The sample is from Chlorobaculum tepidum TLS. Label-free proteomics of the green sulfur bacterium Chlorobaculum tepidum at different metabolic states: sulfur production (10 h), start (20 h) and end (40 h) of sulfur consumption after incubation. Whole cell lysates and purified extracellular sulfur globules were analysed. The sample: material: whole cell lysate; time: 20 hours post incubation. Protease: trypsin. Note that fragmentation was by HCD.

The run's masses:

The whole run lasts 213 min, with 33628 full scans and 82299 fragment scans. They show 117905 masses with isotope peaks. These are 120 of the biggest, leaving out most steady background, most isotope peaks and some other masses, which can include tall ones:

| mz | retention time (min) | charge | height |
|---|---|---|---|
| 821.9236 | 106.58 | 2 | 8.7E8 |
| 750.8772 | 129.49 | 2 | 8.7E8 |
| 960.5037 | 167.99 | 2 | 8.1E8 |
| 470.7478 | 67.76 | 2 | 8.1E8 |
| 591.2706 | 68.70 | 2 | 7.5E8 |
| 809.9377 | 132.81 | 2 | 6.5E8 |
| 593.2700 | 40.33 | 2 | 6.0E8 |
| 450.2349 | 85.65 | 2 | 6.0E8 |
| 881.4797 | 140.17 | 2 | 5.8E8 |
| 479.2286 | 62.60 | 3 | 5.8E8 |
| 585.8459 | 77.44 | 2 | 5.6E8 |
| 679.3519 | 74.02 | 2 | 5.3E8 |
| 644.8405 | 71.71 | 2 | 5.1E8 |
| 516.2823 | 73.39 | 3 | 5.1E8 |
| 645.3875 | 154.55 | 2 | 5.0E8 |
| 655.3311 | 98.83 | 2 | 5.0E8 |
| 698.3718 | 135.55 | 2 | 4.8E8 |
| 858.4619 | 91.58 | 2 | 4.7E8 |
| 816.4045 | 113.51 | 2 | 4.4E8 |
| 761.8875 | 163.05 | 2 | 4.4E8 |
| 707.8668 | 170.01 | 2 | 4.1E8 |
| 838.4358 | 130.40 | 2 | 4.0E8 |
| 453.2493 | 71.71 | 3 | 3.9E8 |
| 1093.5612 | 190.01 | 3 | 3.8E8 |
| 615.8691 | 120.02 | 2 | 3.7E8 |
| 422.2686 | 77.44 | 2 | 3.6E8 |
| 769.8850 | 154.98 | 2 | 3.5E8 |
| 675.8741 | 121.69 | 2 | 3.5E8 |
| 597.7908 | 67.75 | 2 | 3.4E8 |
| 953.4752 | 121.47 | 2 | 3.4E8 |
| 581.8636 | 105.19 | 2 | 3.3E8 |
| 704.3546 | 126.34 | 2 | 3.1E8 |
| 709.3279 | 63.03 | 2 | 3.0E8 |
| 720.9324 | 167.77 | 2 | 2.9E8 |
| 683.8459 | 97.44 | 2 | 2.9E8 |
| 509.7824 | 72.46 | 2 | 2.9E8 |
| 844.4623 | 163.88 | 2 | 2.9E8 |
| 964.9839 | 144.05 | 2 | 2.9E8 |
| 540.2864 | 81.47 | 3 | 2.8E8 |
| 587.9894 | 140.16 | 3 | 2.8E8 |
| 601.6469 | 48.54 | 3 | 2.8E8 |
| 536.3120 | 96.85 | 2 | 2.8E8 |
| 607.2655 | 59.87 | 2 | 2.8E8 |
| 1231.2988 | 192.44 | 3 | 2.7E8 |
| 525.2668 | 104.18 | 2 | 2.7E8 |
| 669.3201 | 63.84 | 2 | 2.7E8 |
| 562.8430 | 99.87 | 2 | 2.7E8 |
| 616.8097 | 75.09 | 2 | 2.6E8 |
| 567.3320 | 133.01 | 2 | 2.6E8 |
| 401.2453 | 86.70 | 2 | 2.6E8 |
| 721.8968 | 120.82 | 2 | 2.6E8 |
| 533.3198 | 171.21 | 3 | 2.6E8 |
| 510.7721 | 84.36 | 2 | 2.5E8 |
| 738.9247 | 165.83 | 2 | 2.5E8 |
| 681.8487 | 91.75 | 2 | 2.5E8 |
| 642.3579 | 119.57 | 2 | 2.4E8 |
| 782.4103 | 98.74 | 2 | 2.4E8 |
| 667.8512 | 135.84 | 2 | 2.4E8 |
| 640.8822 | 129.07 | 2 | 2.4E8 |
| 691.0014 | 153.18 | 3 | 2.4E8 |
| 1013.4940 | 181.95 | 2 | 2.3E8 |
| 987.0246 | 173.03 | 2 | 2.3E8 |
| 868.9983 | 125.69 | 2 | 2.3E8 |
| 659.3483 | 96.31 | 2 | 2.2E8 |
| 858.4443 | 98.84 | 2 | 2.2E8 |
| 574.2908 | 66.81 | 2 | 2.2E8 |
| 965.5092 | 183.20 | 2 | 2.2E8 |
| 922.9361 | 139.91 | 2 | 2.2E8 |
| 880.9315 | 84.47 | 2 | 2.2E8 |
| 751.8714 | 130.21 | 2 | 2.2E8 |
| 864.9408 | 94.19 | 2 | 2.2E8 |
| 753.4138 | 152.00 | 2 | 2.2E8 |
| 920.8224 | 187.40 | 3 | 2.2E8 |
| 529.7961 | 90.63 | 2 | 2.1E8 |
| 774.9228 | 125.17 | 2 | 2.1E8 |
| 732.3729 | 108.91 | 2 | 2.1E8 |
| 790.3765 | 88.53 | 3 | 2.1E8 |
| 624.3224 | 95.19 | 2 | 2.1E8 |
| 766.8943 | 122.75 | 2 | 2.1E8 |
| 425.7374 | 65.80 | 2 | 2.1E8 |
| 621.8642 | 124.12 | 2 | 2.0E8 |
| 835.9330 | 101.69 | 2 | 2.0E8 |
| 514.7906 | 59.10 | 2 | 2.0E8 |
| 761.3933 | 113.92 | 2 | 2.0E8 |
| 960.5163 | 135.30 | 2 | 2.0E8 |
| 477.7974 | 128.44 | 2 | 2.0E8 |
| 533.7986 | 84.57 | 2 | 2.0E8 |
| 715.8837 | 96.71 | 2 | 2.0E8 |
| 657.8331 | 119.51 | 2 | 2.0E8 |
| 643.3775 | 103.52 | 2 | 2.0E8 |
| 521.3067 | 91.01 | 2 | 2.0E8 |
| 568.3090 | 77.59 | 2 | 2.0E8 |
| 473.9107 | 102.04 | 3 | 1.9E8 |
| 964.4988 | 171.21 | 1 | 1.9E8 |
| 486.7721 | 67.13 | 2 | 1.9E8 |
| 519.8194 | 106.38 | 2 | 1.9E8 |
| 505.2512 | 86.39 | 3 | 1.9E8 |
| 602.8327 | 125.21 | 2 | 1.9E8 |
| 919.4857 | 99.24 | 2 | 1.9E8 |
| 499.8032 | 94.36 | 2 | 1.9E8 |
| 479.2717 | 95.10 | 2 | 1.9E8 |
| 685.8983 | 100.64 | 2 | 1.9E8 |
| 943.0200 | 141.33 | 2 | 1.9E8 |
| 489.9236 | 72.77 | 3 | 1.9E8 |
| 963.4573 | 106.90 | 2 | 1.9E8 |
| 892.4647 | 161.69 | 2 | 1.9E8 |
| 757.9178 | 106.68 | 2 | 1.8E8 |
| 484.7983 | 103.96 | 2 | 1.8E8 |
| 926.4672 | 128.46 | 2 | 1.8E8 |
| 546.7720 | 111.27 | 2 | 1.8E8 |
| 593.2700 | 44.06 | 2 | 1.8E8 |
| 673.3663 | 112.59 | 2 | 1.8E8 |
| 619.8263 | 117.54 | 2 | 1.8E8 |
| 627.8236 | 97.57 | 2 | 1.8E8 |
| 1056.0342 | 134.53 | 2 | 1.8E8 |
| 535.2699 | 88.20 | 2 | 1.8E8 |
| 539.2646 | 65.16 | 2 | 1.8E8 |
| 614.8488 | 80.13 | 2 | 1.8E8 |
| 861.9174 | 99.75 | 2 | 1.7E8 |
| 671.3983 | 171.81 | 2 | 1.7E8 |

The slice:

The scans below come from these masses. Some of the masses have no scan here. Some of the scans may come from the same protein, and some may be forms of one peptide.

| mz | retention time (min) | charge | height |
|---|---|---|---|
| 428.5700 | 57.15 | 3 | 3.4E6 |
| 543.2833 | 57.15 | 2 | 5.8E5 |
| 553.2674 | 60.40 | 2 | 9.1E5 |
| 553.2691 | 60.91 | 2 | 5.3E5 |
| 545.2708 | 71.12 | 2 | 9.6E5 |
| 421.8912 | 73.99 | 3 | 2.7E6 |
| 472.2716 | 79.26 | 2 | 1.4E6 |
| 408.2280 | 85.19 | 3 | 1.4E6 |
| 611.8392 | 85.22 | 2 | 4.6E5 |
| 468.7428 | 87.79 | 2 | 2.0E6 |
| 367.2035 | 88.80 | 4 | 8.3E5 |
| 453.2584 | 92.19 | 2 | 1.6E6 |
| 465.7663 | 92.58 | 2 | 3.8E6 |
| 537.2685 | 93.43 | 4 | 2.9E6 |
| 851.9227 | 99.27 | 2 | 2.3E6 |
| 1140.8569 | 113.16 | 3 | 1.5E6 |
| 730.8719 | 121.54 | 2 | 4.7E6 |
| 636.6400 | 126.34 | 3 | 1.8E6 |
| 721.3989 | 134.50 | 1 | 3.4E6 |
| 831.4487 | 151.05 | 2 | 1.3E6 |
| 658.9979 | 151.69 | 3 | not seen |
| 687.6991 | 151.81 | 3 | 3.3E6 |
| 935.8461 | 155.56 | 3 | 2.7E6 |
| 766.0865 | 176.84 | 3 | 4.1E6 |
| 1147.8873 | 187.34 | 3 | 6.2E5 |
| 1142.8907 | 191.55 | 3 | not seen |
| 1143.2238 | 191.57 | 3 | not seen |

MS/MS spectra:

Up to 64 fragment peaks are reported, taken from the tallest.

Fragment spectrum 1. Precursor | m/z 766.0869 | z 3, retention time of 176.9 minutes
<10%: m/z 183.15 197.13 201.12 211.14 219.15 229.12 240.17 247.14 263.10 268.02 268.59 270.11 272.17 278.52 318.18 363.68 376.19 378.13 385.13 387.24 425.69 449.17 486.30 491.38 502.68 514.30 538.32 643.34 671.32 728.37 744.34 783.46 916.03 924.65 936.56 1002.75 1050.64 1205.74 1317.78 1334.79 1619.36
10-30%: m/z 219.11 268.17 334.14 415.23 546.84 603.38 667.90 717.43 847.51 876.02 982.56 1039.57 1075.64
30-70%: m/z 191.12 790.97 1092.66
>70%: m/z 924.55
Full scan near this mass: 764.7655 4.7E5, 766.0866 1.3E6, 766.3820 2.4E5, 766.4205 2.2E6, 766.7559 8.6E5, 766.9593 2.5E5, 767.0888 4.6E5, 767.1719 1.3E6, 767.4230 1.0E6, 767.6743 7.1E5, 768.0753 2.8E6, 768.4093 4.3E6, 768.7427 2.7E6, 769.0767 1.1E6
Marked peaks:
y2 +PR 272.17
y6 783.46
y9 +PLV 1092.66
y9 2+ 546.84
y10 +I 1205.74
y10 2+ 603.38
y11 +E 1334.79
y11 2+ 667.90
y12 2+ +V 717.43
y13 2+ +F 790.97
y14 2+ +I 847.51
y15 2+ +G 876.02
y16 2+ +P 924.55
y18 2+ +DD 1039.57
b2 +AF 219.11
b3 +D 334.14
b4 +D 449.17
y9-NH3 1075.64
y9-NH3 2+ 538.32
y16-NH3 2+ 916.03
a2 191.12
IP-CO internal 183.15
VE-CO internal 201.12
IP internal 211.14
FV-CO internal 219.15
VE internal 229.12
FV internal 247.14
FD internal 263.10
PGI internal 268.17
DPG internal 270.11
GIF internal 318.18
FVE internal 376.19
FDD internal 378.13
DDPG internal 385.13
PGIF internal 415.23
PGIFV internal 514.30
PGIFVE internal 643.34
Interpretation: AFDDPGIFVEIPLVNQIRPR [secure, 99%]
Protein: Type III restriction enzyme, res subunit (CT1730, Q8KBQ4)

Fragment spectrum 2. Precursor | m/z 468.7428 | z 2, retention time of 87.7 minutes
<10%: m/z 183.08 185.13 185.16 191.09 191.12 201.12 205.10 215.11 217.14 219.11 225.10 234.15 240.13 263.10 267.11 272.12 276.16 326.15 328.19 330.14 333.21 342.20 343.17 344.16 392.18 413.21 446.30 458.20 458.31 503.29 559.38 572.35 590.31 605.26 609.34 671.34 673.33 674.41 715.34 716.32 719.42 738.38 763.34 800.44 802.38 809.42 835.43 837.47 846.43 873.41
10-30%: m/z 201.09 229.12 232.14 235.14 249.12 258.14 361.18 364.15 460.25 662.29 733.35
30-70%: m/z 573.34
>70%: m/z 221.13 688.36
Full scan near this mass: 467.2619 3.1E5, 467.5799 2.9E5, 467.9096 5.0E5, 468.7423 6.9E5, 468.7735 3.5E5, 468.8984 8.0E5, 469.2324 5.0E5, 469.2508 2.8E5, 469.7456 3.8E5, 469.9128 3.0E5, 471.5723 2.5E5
Marked peaks:
y2 +GR 232.14
y3 +E 361.18
y4 +V 460.25
y5 +L 573.34
y6 +D 688.36
y7 +F 835.43
b2 +TF 249.12
b3 +D 364.15
y2-NH3 215.11
y3-H2O 343.17
y3-NH3 344.16
y6-NH3 671.34
a2 221.13
DL-CO internal 201.12
DL internal 229.12
FD internal 263.10
DLV internal 328.19
LVE internal 342.20
Interpretation: TFDLVEGR [secure, 99%]
Protein: Type III restriction enzyme, res subunit (CT1730, Q8KBQ4)

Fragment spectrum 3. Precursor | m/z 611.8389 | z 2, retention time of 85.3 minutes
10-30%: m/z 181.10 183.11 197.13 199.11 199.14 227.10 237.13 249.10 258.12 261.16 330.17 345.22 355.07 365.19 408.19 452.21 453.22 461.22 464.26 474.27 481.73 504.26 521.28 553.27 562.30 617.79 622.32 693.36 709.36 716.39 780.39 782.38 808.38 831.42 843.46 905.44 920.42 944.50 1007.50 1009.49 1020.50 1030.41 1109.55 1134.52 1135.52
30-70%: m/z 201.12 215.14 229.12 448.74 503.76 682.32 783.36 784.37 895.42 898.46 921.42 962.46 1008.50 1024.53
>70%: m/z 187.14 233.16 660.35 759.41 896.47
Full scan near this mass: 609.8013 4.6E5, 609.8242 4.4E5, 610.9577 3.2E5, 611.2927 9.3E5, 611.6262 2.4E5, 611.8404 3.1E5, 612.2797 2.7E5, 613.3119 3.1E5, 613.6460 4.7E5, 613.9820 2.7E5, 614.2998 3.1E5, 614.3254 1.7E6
Marked peaks:
y3 +AVR 345.22
y4 +E 474.27
y5 +W 660.35
y6 +V 759.41
y7 +H 896.47
y7 2+ 448.74
y8 +Q 1024.53
y9 2+ +V 562.30
b2 +VV 199.14
b4 +QH 464.26
y8-NH3 1007.50
y8-H2O 2+ 503.76
y8-NH3 2+ 504.26
VQH internal 365.19
Interpretation: VVQHVWEAVR [secure, 99%]
Protein: Type III restriction enzyme, res subunit (CT1730, Q8KBQ4)
Another precursor seems to contribute: ITIDSATLM[Oxidation]NK, 2+, precursor 611.82. Ions: b2 215.14, y2 261.16, y3 408.19, y4 521.28, y5 622.32, y6 693.36, y7 780.39, y8 895.42, y9 1008.50, y10 1109.55

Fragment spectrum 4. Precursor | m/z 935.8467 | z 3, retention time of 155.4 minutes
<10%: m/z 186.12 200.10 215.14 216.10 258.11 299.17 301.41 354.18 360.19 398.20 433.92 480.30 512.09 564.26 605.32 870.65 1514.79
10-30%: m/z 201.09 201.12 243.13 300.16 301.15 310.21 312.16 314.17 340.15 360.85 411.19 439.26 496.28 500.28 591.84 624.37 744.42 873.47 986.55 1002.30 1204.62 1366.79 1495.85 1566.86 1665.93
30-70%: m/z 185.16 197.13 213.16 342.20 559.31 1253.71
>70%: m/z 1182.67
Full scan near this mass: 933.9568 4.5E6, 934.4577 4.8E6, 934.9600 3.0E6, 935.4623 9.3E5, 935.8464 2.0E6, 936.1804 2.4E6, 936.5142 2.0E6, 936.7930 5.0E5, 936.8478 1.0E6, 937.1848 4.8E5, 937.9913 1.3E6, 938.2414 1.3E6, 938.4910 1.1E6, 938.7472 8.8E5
Marked peaks:
y5 559.31
y7 +GK 744.42
y8 +E 873.47
y9 +L 986.55
y11 +PV 1182.67
y11 2+ 591.84
y12 +A 1253.71
y13 +L 1366.79
y14 +E 1495.85
y15 +A 1566.86
y16 +V 1665.93
b2 +VL 213.16
b3 +E 342.20
a2 185.16
GK internal 186.12
PV internal 197.13
AQ internal 200.10
AE internal 201.09
VT internal 201.12
LE-CO internal 215.14
LE internal 243.13
DAA internal 258.11
AQV internal 299.17
LDA internal 300.16
AQT internal 301.15
PVL internal 310.21
PDV internal 312.16
AEL internal 314.17
GKPD internal 398.20
PVLE internal 439.26
PVLEG internal 496.28
PVLEGK internal 624.37
Interpretation: VLELDAAQTAQVAELAPVLEGKPDVTK [probable, 90%]
Protein: Type III restriction enzyme, res subunit (CT1730, Q8KBQ4)

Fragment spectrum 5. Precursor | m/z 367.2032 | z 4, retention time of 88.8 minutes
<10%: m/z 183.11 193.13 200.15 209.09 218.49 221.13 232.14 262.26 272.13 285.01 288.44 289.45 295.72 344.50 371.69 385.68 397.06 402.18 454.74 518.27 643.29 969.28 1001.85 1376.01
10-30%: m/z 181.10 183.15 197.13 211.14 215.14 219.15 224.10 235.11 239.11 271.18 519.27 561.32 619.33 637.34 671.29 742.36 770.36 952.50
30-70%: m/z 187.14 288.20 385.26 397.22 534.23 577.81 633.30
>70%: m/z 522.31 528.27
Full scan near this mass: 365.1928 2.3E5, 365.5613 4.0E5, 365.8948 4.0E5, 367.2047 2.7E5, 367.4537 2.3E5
Marked peaks:
y2 +IR 288.20
y3 +P 385.26
y3 2+ 193.13
y4 +H 522.31
y5 +D 637.34
y6 2+ +R 397.22
y7 2+ +D 454.74
y8 2+ +F 528.27
y9 2+ +V 577.81
b2 +LT 215.14
y2-NH3 271.18
y5-H2O 619.33
y8-H2O 2+ 519.27
b2-H2O 197.13
a2 187.14
PI-CO internal 183.15
PI internal 211.14
DR internal 272.13
VFDR internal 518.27
FDRD internal 534.23
Interpretation: LTPVFDRDHPIR [secure, 99%]
Protein: Type III restriction enzyme, res subunit (CT1730, Q8KBQ4)

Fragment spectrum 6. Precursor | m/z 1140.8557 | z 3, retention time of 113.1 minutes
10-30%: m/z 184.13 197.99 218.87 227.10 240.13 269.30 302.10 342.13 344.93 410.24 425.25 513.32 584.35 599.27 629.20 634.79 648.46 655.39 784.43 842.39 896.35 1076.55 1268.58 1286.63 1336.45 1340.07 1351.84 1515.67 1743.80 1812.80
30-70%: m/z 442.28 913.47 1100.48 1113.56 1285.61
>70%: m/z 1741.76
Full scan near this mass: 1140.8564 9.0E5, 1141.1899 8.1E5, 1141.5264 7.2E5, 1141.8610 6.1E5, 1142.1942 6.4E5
Marked peaks:
y4 442.28
y5 +A 513.32
y6 +A 584.35
y7 +A 655.39
y8 +E 784.43
y9 +E 913.47
y11 +AE 1113.56
y13 +GD 1285.61
y15 +DD 1515.67
y17 +PE 1741.76
y18 +A 1812.80
b8 842.39
b10 +EE 1100.48
b12 +PA 1268.58
y4-NH3 425.25
y13-NH3 2+ 634.79
EP internal 227.10
PAA internal 240.13
DDA internal 302.10
PAAAV internal 410.24
PEDDGD internal 629.20
Interpretation: VLDDAEAQEEPAAAVVAPEDDGDAEEEAAAPVAR [probable, 90%]
Protein: Type III restriction enzyme, res subunit (CT1730, Q8KBQ4)

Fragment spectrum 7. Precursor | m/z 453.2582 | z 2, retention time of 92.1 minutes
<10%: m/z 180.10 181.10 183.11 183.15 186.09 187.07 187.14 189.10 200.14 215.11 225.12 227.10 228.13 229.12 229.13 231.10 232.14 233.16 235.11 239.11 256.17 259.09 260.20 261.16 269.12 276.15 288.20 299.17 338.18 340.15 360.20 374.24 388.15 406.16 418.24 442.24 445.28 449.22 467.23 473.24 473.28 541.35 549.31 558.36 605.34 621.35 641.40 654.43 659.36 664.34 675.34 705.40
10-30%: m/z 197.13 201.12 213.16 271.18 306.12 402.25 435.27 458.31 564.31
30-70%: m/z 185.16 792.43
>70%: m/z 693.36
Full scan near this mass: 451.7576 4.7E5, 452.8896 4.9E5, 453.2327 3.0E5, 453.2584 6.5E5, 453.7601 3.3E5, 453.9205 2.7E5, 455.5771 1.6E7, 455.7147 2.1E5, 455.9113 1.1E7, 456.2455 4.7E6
Marked peaks:
y2 +IR 288.20
y3 +F 435.27
y4 +E 564.31
y5 +E 693.36
y6 +V 792.43
b2 +IV 213.16
y2-NH3 271.18
y3-NH3 418.24
y5-H2O 675.34
a2 185.16
VE-CO internal 201.12
VE internal 229.12
EE-CO internal 231.10
FI-CO internal 233.16
EE internal 259.09
FI internal 261.16
EEF-H2O internal 388.15
EEF internal 406.16
Interpretation: IVEEFIR [secure, 99%]
Protein: Type III restriction enzyme, res subunit (CT1730, Q8KBQ4)

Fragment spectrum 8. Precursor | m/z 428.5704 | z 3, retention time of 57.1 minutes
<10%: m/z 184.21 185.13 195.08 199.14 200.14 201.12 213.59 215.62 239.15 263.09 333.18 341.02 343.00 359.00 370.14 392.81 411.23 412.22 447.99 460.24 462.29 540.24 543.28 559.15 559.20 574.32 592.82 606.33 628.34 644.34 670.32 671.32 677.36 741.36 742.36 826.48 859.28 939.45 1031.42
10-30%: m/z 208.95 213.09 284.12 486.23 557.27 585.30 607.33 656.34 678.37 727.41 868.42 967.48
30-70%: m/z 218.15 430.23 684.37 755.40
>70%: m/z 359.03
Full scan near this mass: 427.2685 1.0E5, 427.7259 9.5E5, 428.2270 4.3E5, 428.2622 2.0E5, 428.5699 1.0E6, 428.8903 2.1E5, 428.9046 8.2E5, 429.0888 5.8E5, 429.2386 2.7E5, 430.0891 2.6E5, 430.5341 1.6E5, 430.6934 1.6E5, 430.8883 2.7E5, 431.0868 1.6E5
Marked peaks:
y2 +AK 218.15
y3 +D 333.18
y4 +P 430.23
y4 2+ 215.62
y10 2+ 543.28
y11 2+ +V 592.82
b2 +VV 199.14
b6 684.37
b7 +A 755.40
y2-H2O 200.14
y2-NH3 201.12
y4-H2O 412.22
a7 727.41
PDA internal 284.12
VRDD internal 486.23
Interpretation: VVVRDDAVPDAK [secure, 99%]
Protein: Type III restriction enzyme, res subunit (CT1730, Q8KBQ4)

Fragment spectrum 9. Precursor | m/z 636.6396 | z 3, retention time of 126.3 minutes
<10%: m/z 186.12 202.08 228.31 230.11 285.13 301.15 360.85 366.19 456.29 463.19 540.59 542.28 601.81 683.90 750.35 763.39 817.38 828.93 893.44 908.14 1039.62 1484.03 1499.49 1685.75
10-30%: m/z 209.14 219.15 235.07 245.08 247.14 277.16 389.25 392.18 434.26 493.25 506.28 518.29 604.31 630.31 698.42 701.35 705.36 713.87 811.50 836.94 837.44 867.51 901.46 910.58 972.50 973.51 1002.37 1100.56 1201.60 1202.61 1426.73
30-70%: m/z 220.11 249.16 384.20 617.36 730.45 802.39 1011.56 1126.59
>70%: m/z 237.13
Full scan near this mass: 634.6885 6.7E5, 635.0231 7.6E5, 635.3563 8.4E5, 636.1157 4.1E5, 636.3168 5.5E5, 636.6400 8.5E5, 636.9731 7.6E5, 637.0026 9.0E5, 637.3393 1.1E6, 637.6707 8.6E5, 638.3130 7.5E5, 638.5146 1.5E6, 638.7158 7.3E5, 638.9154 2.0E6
Marked peaks:
y5 493.25
y6 +H 630.31
y7 +A 701.35
y8 +T 802.39
y9 +V 901.46
y10 +A 972.50
y11 +Q 1100.56
y12 +T 1201.60
b2 +YL 277.16
b3 +D 392.18
y11-NH3 2+ 542.28
y14-NH3 2+ 750.35
a2 249.16
TQA internal 301.15
y10 isotope 973.51
y12 isotope 1202.61
Interpretation: YLDEWTQAVTAHGGFGR [secure, 99%]
Protein: Type III restriction enzyme, res subunit (CT1730, Q8KBQ4)

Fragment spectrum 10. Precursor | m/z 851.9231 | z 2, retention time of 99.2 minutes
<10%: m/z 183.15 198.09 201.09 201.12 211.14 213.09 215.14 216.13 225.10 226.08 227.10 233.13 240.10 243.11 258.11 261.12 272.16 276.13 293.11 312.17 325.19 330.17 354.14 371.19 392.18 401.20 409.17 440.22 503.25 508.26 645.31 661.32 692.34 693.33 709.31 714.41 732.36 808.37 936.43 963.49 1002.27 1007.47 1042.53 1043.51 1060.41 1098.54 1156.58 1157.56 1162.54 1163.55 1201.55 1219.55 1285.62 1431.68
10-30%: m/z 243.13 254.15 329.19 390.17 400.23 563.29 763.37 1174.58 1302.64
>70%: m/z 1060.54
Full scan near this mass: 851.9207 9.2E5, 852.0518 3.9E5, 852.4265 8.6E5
Marked peaks:
y3 +PGR 329.19
y4 +A 400.23
y5 +Y 563.29
y6 +E 692.34
y7 +A 763.37
y9 +LS 963.49
y10 +P 1060.54
y11 +N 1174.58
y12 +Q 1302.64
y13 +E 1431.68
b3 +ASL 272.16
b4 +E 401.20
y3-NH3 312.17
y10-H2O 1042.53
y10-NH3 1043.51
y11-H2O 1156.58
y11-NH3 1157.56
b3-H2O 254.15
PL-CO internal 183.15
AE internal 201.09
SL internal 201.12
PL internal 211.14
LE-CO internal 215.14
EQ-H2O internal 240.10
QN internal 243.11
LE internal 243.13
EQ internal 258.11
EY internal 293.11
NPL internal 325.19
SLE internal 330.17
LEQ internal 371.19
PLSAEY internal 661.32
Interpretation: ASLEQNPLSAEYAPGR [secure, 99%]
Protein: Indolepyruvate oxidoreductase subunit IorA (CT0114, Q8KG54)

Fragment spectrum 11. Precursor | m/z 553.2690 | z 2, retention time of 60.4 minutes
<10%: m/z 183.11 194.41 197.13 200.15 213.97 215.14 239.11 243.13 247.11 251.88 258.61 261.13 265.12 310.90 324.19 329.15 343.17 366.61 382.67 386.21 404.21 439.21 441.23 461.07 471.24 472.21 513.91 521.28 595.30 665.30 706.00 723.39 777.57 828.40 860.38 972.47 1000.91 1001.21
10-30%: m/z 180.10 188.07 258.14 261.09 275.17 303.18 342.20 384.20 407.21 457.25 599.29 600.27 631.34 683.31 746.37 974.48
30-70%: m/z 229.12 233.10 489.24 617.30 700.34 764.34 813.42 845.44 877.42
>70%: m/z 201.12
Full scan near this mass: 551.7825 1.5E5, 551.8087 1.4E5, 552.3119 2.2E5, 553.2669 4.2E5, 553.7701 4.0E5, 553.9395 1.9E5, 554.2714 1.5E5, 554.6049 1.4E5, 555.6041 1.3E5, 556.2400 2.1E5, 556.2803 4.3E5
Marked peaks:
y3 +GAR 303.18
y7 764.34
y7 2+ 382.67
y8 +L 877.42
y8 2+ 439.21
b2 +DI 229.12
b3 +L 342.20
b4 +M[Oxidation] 489.24
b5 +Q 617.30
b8 +GEG 860.38
y5-NH3 472.21
y7-CH4SO 700.34
y8-CH4SO 813.42
y8-CH4SO 2+ 407.21
b3-H2O 324.19
b5-H2O 599.29
b5-NH3 600.27
a2 201.12
LM[Oxidation] internal 261.13
Interpretation: DILM[Oxidation]QGEGAR [secure, 99%]
Protein: Type III restriction enzyme, res subunit (CT1730, Q8KBQ4)
Another precursor seems to contribute: MEVDNLEQK, 2+, precursor 553.26. Ions: b2 261.09, y2 275.17, y3 404.21, y5 631.34, y6 746.37, y7 845.44, y8 974.48

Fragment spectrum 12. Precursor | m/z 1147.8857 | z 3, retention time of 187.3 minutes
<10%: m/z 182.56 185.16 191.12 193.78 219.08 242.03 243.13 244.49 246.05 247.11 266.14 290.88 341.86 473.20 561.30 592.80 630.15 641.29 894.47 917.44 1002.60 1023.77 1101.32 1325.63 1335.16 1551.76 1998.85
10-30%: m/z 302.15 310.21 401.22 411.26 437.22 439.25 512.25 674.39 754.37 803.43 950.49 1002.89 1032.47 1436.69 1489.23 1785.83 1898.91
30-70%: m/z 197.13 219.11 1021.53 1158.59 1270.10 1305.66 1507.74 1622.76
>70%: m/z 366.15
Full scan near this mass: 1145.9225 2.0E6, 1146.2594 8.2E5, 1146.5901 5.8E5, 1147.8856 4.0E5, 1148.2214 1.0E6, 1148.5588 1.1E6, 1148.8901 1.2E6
Marked peaks:
y5 561.30
y6 +L 674.39
y7 +E 803.43
y8 +F 950.49
y9 +A 1021.53
y11 +FH 1305.66
y12 +M 1436.69
y13 +A 1507.74
y13 2+ 754.37
y14 +D 1622.76
y15 +Y 1785.83
y16 +L 1898.91
y22 2+ 1270.10
y26 2+ 1489.23
b2 +FA 219.11
b3 +M[Oxidation] 366.15
b11 1158.59
y23-H2O 2+ 1325.63
b3-CH4SO 302.15
b4-CH4SO 401.22
a2 191.12
VP internal 197.13
AM[Oxidation] internal 219.08
LE internal 243.13
M[Oxidation]V internal 247.11
PVL internal 310.21
PVLE internal 439.25
SQQE internal 473.20
PASQQ internal 512.25
PASQQE internal 641.29
Interpretation: FAM[Oxidation]VPVLEPASQQELYDAMFHAFELSEAVR [secure, 99%]
Protein: Indolepyruvate oxidoreductase subunit IorA (CT0114, Q8KG54)

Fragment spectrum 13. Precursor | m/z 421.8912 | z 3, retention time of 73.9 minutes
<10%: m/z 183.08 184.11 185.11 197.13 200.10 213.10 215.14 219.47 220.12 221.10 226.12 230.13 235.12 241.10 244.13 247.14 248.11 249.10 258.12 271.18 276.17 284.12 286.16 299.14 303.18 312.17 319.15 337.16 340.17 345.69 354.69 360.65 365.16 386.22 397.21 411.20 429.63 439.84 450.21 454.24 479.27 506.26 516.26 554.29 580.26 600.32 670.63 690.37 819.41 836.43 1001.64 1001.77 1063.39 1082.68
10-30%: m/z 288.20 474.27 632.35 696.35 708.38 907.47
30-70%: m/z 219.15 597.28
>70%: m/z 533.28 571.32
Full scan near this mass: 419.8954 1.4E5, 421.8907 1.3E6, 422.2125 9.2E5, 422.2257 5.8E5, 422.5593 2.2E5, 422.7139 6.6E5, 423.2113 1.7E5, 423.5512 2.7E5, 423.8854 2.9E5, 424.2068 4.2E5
Marked peaks:
y2 +IR 288.20
y4 +GE 474.27
y5 +P 571.32
y5 2+ 286.16
y6 +H 708.38
y6 2+ 354.69
y7 +Q 836.43
y8 +A 907.47
y8 2+ 454.24
b2 +WA 258.12
y2-NH3 271.18
y5-NH3 554.29
y6-H2O 690.37
y6-H2O 2+ 345.69
y7-NH3 819.41
a2 230.13
PGE internal 284.12
AQH internal 337.16
PGEI internal 397.21
Interpretation: WAVAQHPGEIR [secure, 99%]
Protein: Type III restriction enzyme, res subunit (CT1730, Q8KBQ4)

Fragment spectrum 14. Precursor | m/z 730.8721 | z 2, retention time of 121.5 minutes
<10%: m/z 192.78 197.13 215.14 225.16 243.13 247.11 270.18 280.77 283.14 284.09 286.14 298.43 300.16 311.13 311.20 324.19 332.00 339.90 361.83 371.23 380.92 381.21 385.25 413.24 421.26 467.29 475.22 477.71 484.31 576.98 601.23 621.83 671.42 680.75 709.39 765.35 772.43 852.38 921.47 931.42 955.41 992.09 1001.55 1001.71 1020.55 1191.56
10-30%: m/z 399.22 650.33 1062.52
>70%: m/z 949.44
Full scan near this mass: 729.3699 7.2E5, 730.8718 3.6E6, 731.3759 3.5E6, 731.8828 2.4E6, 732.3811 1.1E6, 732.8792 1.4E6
Marked peaks:
y3 +FVR 421.26
y6 +GGD 650.33
y7 +D 765.35
y8 +S 852.38
y9 +P 949.44
y9 2+ 475.22
y10 +I 1062.52
y11 +E 1191.56
b3 +VGI 270.18
b4 +E 399.22
y9-H2O 931.42
b4-H2O 381.21
a4 371.23
IE-CO internal 215.14
IE internal 243.13
GIE internal 300.16
GIEI internal 413.24
Interpretation: VGIEIPSDGGDFVR [secure, 99%]
Protein: Type III restriction enzyme, res subunit (CT1730, Q8KBQ4)

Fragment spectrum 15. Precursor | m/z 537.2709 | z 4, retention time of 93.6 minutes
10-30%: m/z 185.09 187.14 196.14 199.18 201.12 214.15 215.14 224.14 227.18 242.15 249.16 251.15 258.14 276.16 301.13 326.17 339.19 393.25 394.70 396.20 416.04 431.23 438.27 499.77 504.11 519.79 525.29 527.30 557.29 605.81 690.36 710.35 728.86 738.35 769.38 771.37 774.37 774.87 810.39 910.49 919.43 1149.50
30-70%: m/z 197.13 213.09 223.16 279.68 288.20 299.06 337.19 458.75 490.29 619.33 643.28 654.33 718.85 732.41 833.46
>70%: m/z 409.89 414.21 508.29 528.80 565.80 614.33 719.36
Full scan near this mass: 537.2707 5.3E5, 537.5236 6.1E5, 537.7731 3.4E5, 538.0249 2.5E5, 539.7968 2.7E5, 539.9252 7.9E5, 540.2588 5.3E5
Marked peaks:
y4 2+ 279.68
y5 2+ +D 337.19
y6 2+ +D 394.70
y7 2+ +K 458.75
y8 2+ +V 508.29
y8 3+ 339.19
y9 2+ +D 565.80
y10 2+ +P 614.33
y10 3+ 409.89
y12 2+ +ND 728.86
y13 2+ +Y 810.39
b3 +LYH 414.21
b4 +I 527.30
b5 +Y 690.36
b7 +ND 919.43
y6-NH3 771.37
y8-NH3 2+ 499.77
y9-NH3 2+ 557.29
y10-NH3 2+ 605.81
b3-H2O 396.20
a2 249.16
DP-CO internal 185.09
DP internal 213.09
HI-CO internal 223.16
HI internal 251.15
YH internal 301.13
Interpretation: LYHIYNDPDVKDDLNRR [secure, 99%]
Protein: Type III restriction enzyme, res subunit (CT1730, Q8KBQ4)
Another precursor seems to contribute: QLTLETIEK, 2+, precursor 537.81. Ions: b2 242.15, y2 276.16, y4 490.29, y5 619.33, y6 732.41, y7 833.46

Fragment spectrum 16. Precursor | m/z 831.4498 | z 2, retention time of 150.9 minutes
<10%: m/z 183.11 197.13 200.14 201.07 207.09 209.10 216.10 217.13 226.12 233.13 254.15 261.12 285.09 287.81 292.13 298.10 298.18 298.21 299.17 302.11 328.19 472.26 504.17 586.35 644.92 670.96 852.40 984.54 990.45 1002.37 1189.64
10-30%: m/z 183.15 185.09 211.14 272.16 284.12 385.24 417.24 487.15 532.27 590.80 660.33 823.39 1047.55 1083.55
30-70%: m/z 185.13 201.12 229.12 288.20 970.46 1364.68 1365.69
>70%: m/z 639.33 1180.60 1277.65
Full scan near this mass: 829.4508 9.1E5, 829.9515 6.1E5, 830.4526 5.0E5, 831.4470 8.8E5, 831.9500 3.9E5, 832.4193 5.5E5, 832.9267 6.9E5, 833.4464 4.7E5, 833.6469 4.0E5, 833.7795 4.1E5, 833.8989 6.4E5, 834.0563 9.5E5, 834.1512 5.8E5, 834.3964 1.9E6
Marked peaks:
y2 +LR 288.20
y3 +E 417.24
y4 +D 532.27
y5 +Q 660.33
y6 +Y 823.39
y7 +F 970.46
y8 +L 1083.55
y9 +P 1180.60
y9 2+ 590.80
y10 +P 1277.65
y10 2+ 639.33
y11 +S 1364.68
b2 +IA 185.13
b3 +I 298.21
b4 +S 385.24
IS-H2O internal 183.11
PL-CO internal 183.15
SP internal 185.09
IS internal 201.12
PL internal 211.14
AIS-H2O internal 254.15
AIS internal 272.16
YQ internal 292.13
ISP internal 298.18
y11 isotope 1365.69
Interpretation: IAISPPLFYQDELR [secure, 99%]
Protein: Type III restriction enzyme, res subunit (CT1730, Q8KBQ4)

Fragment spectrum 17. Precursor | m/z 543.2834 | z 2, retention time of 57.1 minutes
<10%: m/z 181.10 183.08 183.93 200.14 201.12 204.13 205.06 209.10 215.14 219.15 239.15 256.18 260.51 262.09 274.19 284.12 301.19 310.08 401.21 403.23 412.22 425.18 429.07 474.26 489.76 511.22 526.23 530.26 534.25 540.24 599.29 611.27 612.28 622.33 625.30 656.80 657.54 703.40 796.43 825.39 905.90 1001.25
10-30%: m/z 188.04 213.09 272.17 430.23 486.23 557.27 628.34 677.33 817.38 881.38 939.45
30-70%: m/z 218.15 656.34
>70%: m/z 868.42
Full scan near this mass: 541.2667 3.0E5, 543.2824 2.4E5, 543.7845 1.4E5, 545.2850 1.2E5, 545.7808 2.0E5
Relative to scan 8, the neutral mass is about 198.14 Da lighter. The two peak together, so the shorter may have broken off the longer in the ion source. Recurring here: scan 8's y2 and y4. Moved by the same mass: scan 8's b6 to 486.23 (b4 here), b7 to 557.27 (b5 here).
Marked peaks:
y2 +AK 218.15
y4 +PD 430.23
b2 +VR 256.18
b4 +DD 486.23
b5 +A 557.27
b6 +V 656.34
b8 +PD 868.42
b9 +A 939.45
y2-H2O 200.14
y2-NH3 201.12
y4-H2O 412.22
b2-NH3 239.15
b5-NH3 540.24
a6 628.34
PD internal 213.09
PDA internal 284.12
Interpretation: VRDDAVPDAK [secure, 99%]
Protein: Type III restriction enzyme, res subunit (CT1730, Q8KBQ4)

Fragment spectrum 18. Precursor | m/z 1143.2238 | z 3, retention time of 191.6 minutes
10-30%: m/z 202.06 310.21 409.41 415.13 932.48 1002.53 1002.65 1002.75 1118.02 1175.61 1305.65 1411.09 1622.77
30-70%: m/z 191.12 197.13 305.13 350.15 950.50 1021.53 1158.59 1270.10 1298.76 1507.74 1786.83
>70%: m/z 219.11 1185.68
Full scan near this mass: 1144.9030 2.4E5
Marked peaks:
y8 950.50
y9 +A 1021.53
y10 +H 1158.59
y11 +F 1305.65
y13 +AM 1507.74
y14 +D 1622.77
y22 2+ 1270.10
b2 +FA 219.11
b3 +M 350.15
y8-H2O 932.48
a2 191.12
VP internal 197.13
PVL internal 310.21
Interpretation: FAMVPVLEPASQQELYDAMFHAFELSEAVR via the M+2 peak [probable, 90%]
Protein: Indolepyruvate oxidoreductase subunit IorA (CT0114, Q8KG54)

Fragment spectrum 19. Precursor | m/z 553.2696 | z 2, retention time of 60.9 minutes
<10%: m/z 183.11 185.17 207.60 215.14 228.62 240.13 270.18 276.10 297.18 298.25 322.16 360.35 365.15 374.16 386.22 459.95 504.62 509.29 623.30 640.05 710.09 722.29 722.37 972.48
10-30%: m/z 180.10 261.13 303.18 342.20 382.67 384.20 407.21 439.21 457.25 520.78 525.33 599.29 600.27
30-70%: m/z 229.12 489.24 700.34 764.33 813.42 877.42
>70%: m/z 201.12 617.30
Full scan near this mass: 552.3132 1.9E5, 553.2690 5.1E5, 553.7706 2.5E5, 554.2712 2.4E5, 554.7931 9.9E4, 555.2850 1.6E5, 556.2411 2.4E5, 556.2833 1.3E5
Same precursor as scan 11. Recurring here: scan 11's b3, b4, b5, y3, y7, y7 2+, y8 and y8 2+.
Marked peaks:
y3 +GAR 303.18
y7 764.33
y7 2+ 382.67
y8 +L 877.42
y8 2+ 439.21
b2 +DI 229.12
b3 +L 342.20
b4 +M[Oxidation] 489.24
b5 +Q 617.30
y7-CH4SO 700.34
y7-NH3 2+ 374.16
y8-CH4SO 813.42
y8-CH4SO 2+ 407.21
b5-H2O 599.29
b5-NH3 600.27
a2 201.12
LM[Oxidation] internal 261.13
M[Oxidation]Q internal 276.10
Interpretation: DILM[Oxidation]QGEGAR [secure, 99%]
Protein: Type III restriction enzyme, res subunit (CT1730, Q8KBQ4)

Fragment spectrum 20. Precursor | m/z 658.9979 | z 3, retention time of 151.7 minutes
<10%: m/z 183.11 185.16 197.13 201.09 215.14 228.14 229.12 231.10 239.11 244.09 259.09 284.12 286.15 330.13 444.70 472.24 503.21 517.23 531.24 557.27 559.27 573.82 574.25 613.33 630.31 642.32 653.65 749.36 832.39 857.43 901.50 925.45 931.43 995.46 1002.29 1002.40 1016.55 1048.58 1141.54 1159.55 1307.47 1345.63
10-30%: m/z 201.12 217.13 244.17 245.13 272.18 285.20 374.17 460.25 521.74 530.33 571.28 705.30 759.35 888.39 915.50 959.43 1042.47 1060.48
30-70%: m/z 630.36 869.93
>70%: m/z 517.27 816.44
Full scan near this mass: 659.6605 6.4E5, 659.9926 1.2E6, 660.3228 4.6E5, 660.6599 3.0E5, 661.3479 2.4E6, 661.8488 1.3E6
Marked peaks:
y4 460.25
y5 +G 517.27
y6 +I 630.36
y7 +W 816.44
y8 +V 915.50
y9 +T 1016.55
b2 +DL 229.12
b4 +KD 472.24
b6 +SA 630.31
b7 +E 759.35
b8 +E 888.39
b8 2+ 444.70
b9 +A 959.43
b10 +T 1060.48
b11 +V 1159.55
b12 +W 1345.63
y6-NH3 613.33
b10-H2O 1042.47
b10-H2O 2+ 521.74
b11-H2O 1141.54
b11-H2O 2+ 571.28
b14-H2O 2+ 749.36
a2 201.12
AE internal 201.09
IGG internal 228.14
EE-CO internal 231.10
EE internal 259.09
VW internal 286.15
AEE internal 330.13
Interpretation: DLKDSAEEATVWIGGLDR [secure, 99%]
Protein: Type III restriction enzyme, res subunit (CT1730, Q8KBQ4)

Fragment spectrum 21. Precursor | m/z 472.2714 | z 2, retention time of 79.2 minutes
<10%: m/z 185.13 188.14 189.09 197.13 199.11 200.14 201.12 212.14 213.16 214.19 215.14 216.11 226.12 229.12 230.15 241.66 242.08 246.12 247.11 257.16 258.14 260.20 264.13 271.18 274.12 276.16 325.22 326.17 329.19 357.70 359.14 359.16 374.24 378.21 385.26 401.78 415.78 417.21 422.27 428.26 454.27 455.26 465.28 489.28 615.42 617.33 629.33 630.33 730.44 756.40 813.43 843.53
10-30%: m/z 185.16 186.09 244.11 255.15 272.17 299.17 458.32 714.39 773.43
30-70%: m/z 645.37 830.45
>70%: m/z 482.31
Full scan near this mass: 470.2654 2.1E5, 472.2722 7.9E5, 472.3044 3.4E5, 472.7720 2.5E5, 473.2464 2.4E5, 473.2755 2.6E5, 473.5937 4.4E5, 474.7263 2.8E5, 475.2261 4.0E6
Marked peaks:
y2 +PR 272.17
y3 +L 385.26
y4 +P 482.31
y4 2+ 241.66
y5 +Y 645.37
y6 +Q 773.43
y7 +G 830.45
b3 +IGQ 299.17
y2-NH3 255.15
y4-NH3 465.28
y6-NH3 756.40
y7-NH3 813.43
a3 271.18
GQ internal 186.09
Interpretation: IGQYPLPR [secure, 99%]
Protein: Indolepyruvate oxidoreductase subunit IorA (CT0114, Q8KG54)

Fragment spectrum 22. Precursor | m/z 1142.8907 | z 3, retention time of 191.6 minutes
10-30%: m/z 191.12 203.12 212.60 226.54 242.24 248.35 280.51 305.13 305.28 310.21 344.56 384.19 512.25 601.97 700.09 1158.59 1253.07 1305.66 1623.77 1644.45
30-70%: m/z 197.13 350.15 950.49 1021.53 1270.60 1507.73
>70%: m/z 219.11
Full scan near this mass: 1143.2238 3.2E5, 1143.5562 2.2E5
Marked peaks:
y8 950.49
y9 +A 1021.53
y10 +H 1158.59
y11 +F 1305.66
y13 +AM 1507.73
b2 +FA 219.11
b3 +M 350.15
a2 191.12
VP internal 197.13
PVL internal 310.21
PASQ internal 384.19
Interpretation: FAMVPVLEPASQQELYDAMFHAFELSEAVR via the M+1 peak [uncertain, 40%] / FAMVPVLEPASQQ[Deamidated]ELYDAMFHAFELSEAVR [outside chance, 10%] / FAMVPVLEPASQ[Deamidated]QELYDAMFHAFELSEAVR [outside chance, 10%]
A deamidated peptide is hard to tell from a heavier isotope of the unmodified one.
Protein: Indolepyruvate oxidoreductase subunit IorA (CT0114, Q8KG54), if the peptide is right

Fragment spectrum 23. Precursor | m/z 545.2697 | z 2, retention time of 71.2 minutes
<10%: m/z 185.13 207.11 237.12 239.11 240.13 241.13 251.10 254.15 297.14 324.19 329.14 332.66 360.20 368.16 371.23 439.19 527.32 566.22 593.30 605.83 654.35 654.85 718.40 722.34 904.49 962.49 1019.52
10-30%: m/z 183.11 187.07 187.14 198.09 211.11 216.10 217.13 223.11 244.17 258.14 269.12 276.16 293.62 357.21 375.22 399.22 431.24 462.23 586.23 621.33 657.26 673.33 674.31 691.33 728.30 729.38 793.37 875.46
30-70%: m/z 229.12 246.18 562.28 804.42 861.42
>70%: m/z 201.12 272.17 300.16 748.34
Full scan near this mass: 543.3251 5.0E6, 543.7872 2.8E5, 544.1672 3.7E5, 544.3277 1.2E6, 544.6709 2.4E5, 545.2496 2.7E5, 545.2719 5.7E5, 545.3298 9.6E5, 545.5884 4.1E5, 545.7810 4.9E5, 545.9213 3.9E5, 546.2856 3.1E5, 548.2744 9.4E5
Marked peaks:
y3 +NAR 360.20
y4 +A 431.24
y5 +M 562.28
y7 +GE 748.34
y8 +L 861.42
b2 +EV 229.12
b4 +LG 399.22
b2-H2O 211.11
b3-H2O 324.19
a2 201.12
a4 371.23
LGE internal 300.16
Interpretation: EVLGEMANAR [secure, 99%]
Protein: Type III restriction enzyme, res subunit (CT1730, Q8KBQ4)

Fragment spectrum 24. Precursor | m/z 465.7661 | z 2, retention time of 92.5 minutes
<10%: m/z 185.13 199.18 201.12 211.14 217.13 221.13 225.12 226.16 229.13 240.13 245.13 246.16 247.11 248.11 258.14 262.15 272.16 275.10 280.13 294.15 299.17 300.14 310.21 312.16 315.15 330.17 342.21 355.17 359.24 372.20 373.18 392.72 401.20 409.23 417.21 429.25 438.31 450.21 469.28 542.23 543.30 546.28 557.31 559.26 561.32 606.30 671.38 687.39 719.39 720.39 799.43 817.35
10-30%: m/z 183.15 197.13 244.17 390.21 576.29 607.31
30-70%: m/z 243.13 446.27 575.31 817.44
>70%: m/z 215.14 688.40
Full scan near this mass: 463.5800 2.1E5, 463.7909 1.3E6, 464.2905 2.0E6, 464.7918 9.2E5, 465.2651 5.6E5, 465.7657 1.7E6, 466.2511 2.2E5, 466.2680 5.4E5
Marked peaks:
y2 +AR 246.16
y3 +L 359.24
y4 +S 446.27
y5 +E 575.31
y6 +L 688.40
y7 +E 817.44
y7 2+ 409.23
b2 +IE 243.13
y2-NH3 229.13
y3-NH3 342.21
y4-NH3 429.25
y5-H2O 557.31
y6-NH3 671.38
y7-H2O 799.43
b2-H2O 225.12
a2 215.14
LA internal 185.13
SL internal 201.12
SLA internal 272.16
LES-H2O internal 312.16
LES internal 330.17
ESLA internal 401.20
Interpretation: IELESLAR [secure, 99%]
Protein: Type III restriction enzyme, res subunit (CT1730, Q8KBQ4)

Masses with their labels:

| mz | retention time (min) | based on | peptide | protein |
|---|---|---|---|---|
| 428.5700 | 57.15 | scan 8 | VVVRDDAVPDAK | Type III restriction enzyme, res subunit (Q8KBQ4) |
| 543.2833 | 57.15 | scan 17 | VRDDAVPDAK | Type III restriction enzyme, res subunit (Q8KBQ4) |
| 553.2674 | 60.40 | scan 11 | DILM[Oxidation]QGEGAR | Type III restriction enzyme, res subunit (Q8KBQ4) |
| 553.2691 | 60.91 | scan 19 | DILM[Oxidation]QGEGAR | Type III restriction enzyme, res subunit (Q8KBQ4) |
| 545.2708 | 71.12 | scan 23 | EVLGEMANAR | Type III restriction enzyme, res subunit (Q8KBQ4) |
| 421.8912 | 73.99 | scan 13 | WAVAQHPGEIR | Type III restriction enzyme, res subunit (Q8KBQ4) |
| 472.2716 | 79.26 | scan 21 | IGQYPLPR | Indolepyruvate oxidoreductase subunit IorA (Q8KG54) |
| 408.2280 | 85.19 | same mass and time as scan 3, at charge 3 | VVQHVWEAVR | Type III restriction enzyme, res subunit (Q8KBQ4) |
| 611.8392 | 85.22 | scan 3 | VVQHVWEAVR | Type III restriction enzyme, res subunit (Q8KBQ4) |
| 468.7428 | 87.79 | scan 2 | TFDLVEGR | Type III restriction enzyme, res subunit (Q8KBQ4) |
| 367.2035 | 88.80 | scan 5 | LTPVFDRDHPIR | Type III restriction enzyme, res subunit (Q8KBQ4) |
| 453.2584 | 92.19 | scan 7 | IVEEFIR | Type III restriction enzyme, res subunit (Q8KBQ4) |
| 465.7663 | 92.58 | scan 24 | IELESLAR | Type III restriction enzyme, res subunit (Q8KBQ4) |
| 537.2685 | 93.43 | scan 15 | LYHIYNDPDVKDDLNRR | Type III restriction enzyme, res subunit (Q8KBQ4) |
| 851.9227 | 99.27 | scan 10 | ASLEQNPLSAEYAPGR | Indolepyruvate oxidoreductase subunit IorA (Q8KG54) |
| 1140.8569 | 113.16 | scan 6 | VLDDAEAQEEPAAAVVAPEDDGDAEEEAAAPVAR | Type III restriction enzyme, res subunit (Q8KBQ4) |
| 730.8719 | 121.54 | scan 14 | VGIEIPSDGGDFVR | Type III restriction enzyme, res subunit (Q8KBQ4) |
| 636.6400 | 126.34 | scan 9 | YLDEWTQAVTAHGGFGR | Type III restriction enzyme, res subunit (Q8KBQ4) |
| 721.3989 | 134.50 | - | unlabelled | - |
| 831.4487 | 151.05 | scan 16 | IAISPPLFYQDELR | Type III restriction enzyme, res subunit (Q8KBQ4) |
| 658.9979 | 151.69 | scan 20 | DLKDSAEEATVWIGGLDR | Type III restriction enzyme, res subunit (Q8KBQ4) |
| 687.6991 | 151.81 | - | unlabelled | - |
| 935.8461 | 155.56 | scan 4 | VLELDAAQTAQVAELAPVLEGKPDVTK | Type III restriction enzyme, res subunit (Q8KBQ4) |
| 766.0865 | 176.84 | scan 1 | AFDDPGIFVEIPLVNQIRPR | Type III restriction enzyme, res subunit (Q8KBQ4) |
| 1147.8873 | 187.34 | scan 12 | FAM[Oxidation]VPVLEPASQQELYDAMFHAFELSEAVR | Indolepyruvate oxidoreductase subunit IorA (Q8KG54) |
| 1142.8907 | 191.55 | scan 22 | FAMVPVLEPASQQELYDAMFHAFELSEAVR via the M+1 peak (only a guess) | Indolepyruvate oxidoreductase subunit IorA (Q8KG54), if the peptide is right |
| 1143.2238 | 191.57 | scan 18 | FAMVPVLEPASQQELYDAMFHAFELSEAVR via the M+2 peak | Indolepyruvate oxidoreductase subunit IorA (Q8KG54) |

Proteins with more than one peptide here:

- Scans 1, 2, 3, 4, 5, 6, 7, 8, 9, 11, 13, 14, 15, 16, 17, 19, 20, 23 and 24: 18 peptides of Type III restriction enzyme, res subunit (CT1730, Q8KBQ4). These scans cover residues 30-37, 51-70, 127-140, 259-268, 296-313, 367-378, 384-400, 480-513, 666-692, 696-703, 740-746, 750-763, 775-784, 791-802, 903-919 and 922-942 of its 945 residues.
- Scans 10, 12, 18 and 21: 3 peptides of Indolepyruvate oxidoreductase subunit IorA (CT0114, Q8KG54). These scans cover residues 130-159, 181-196 and 265-272 of its 536 residues. Scan 22 may belong here too.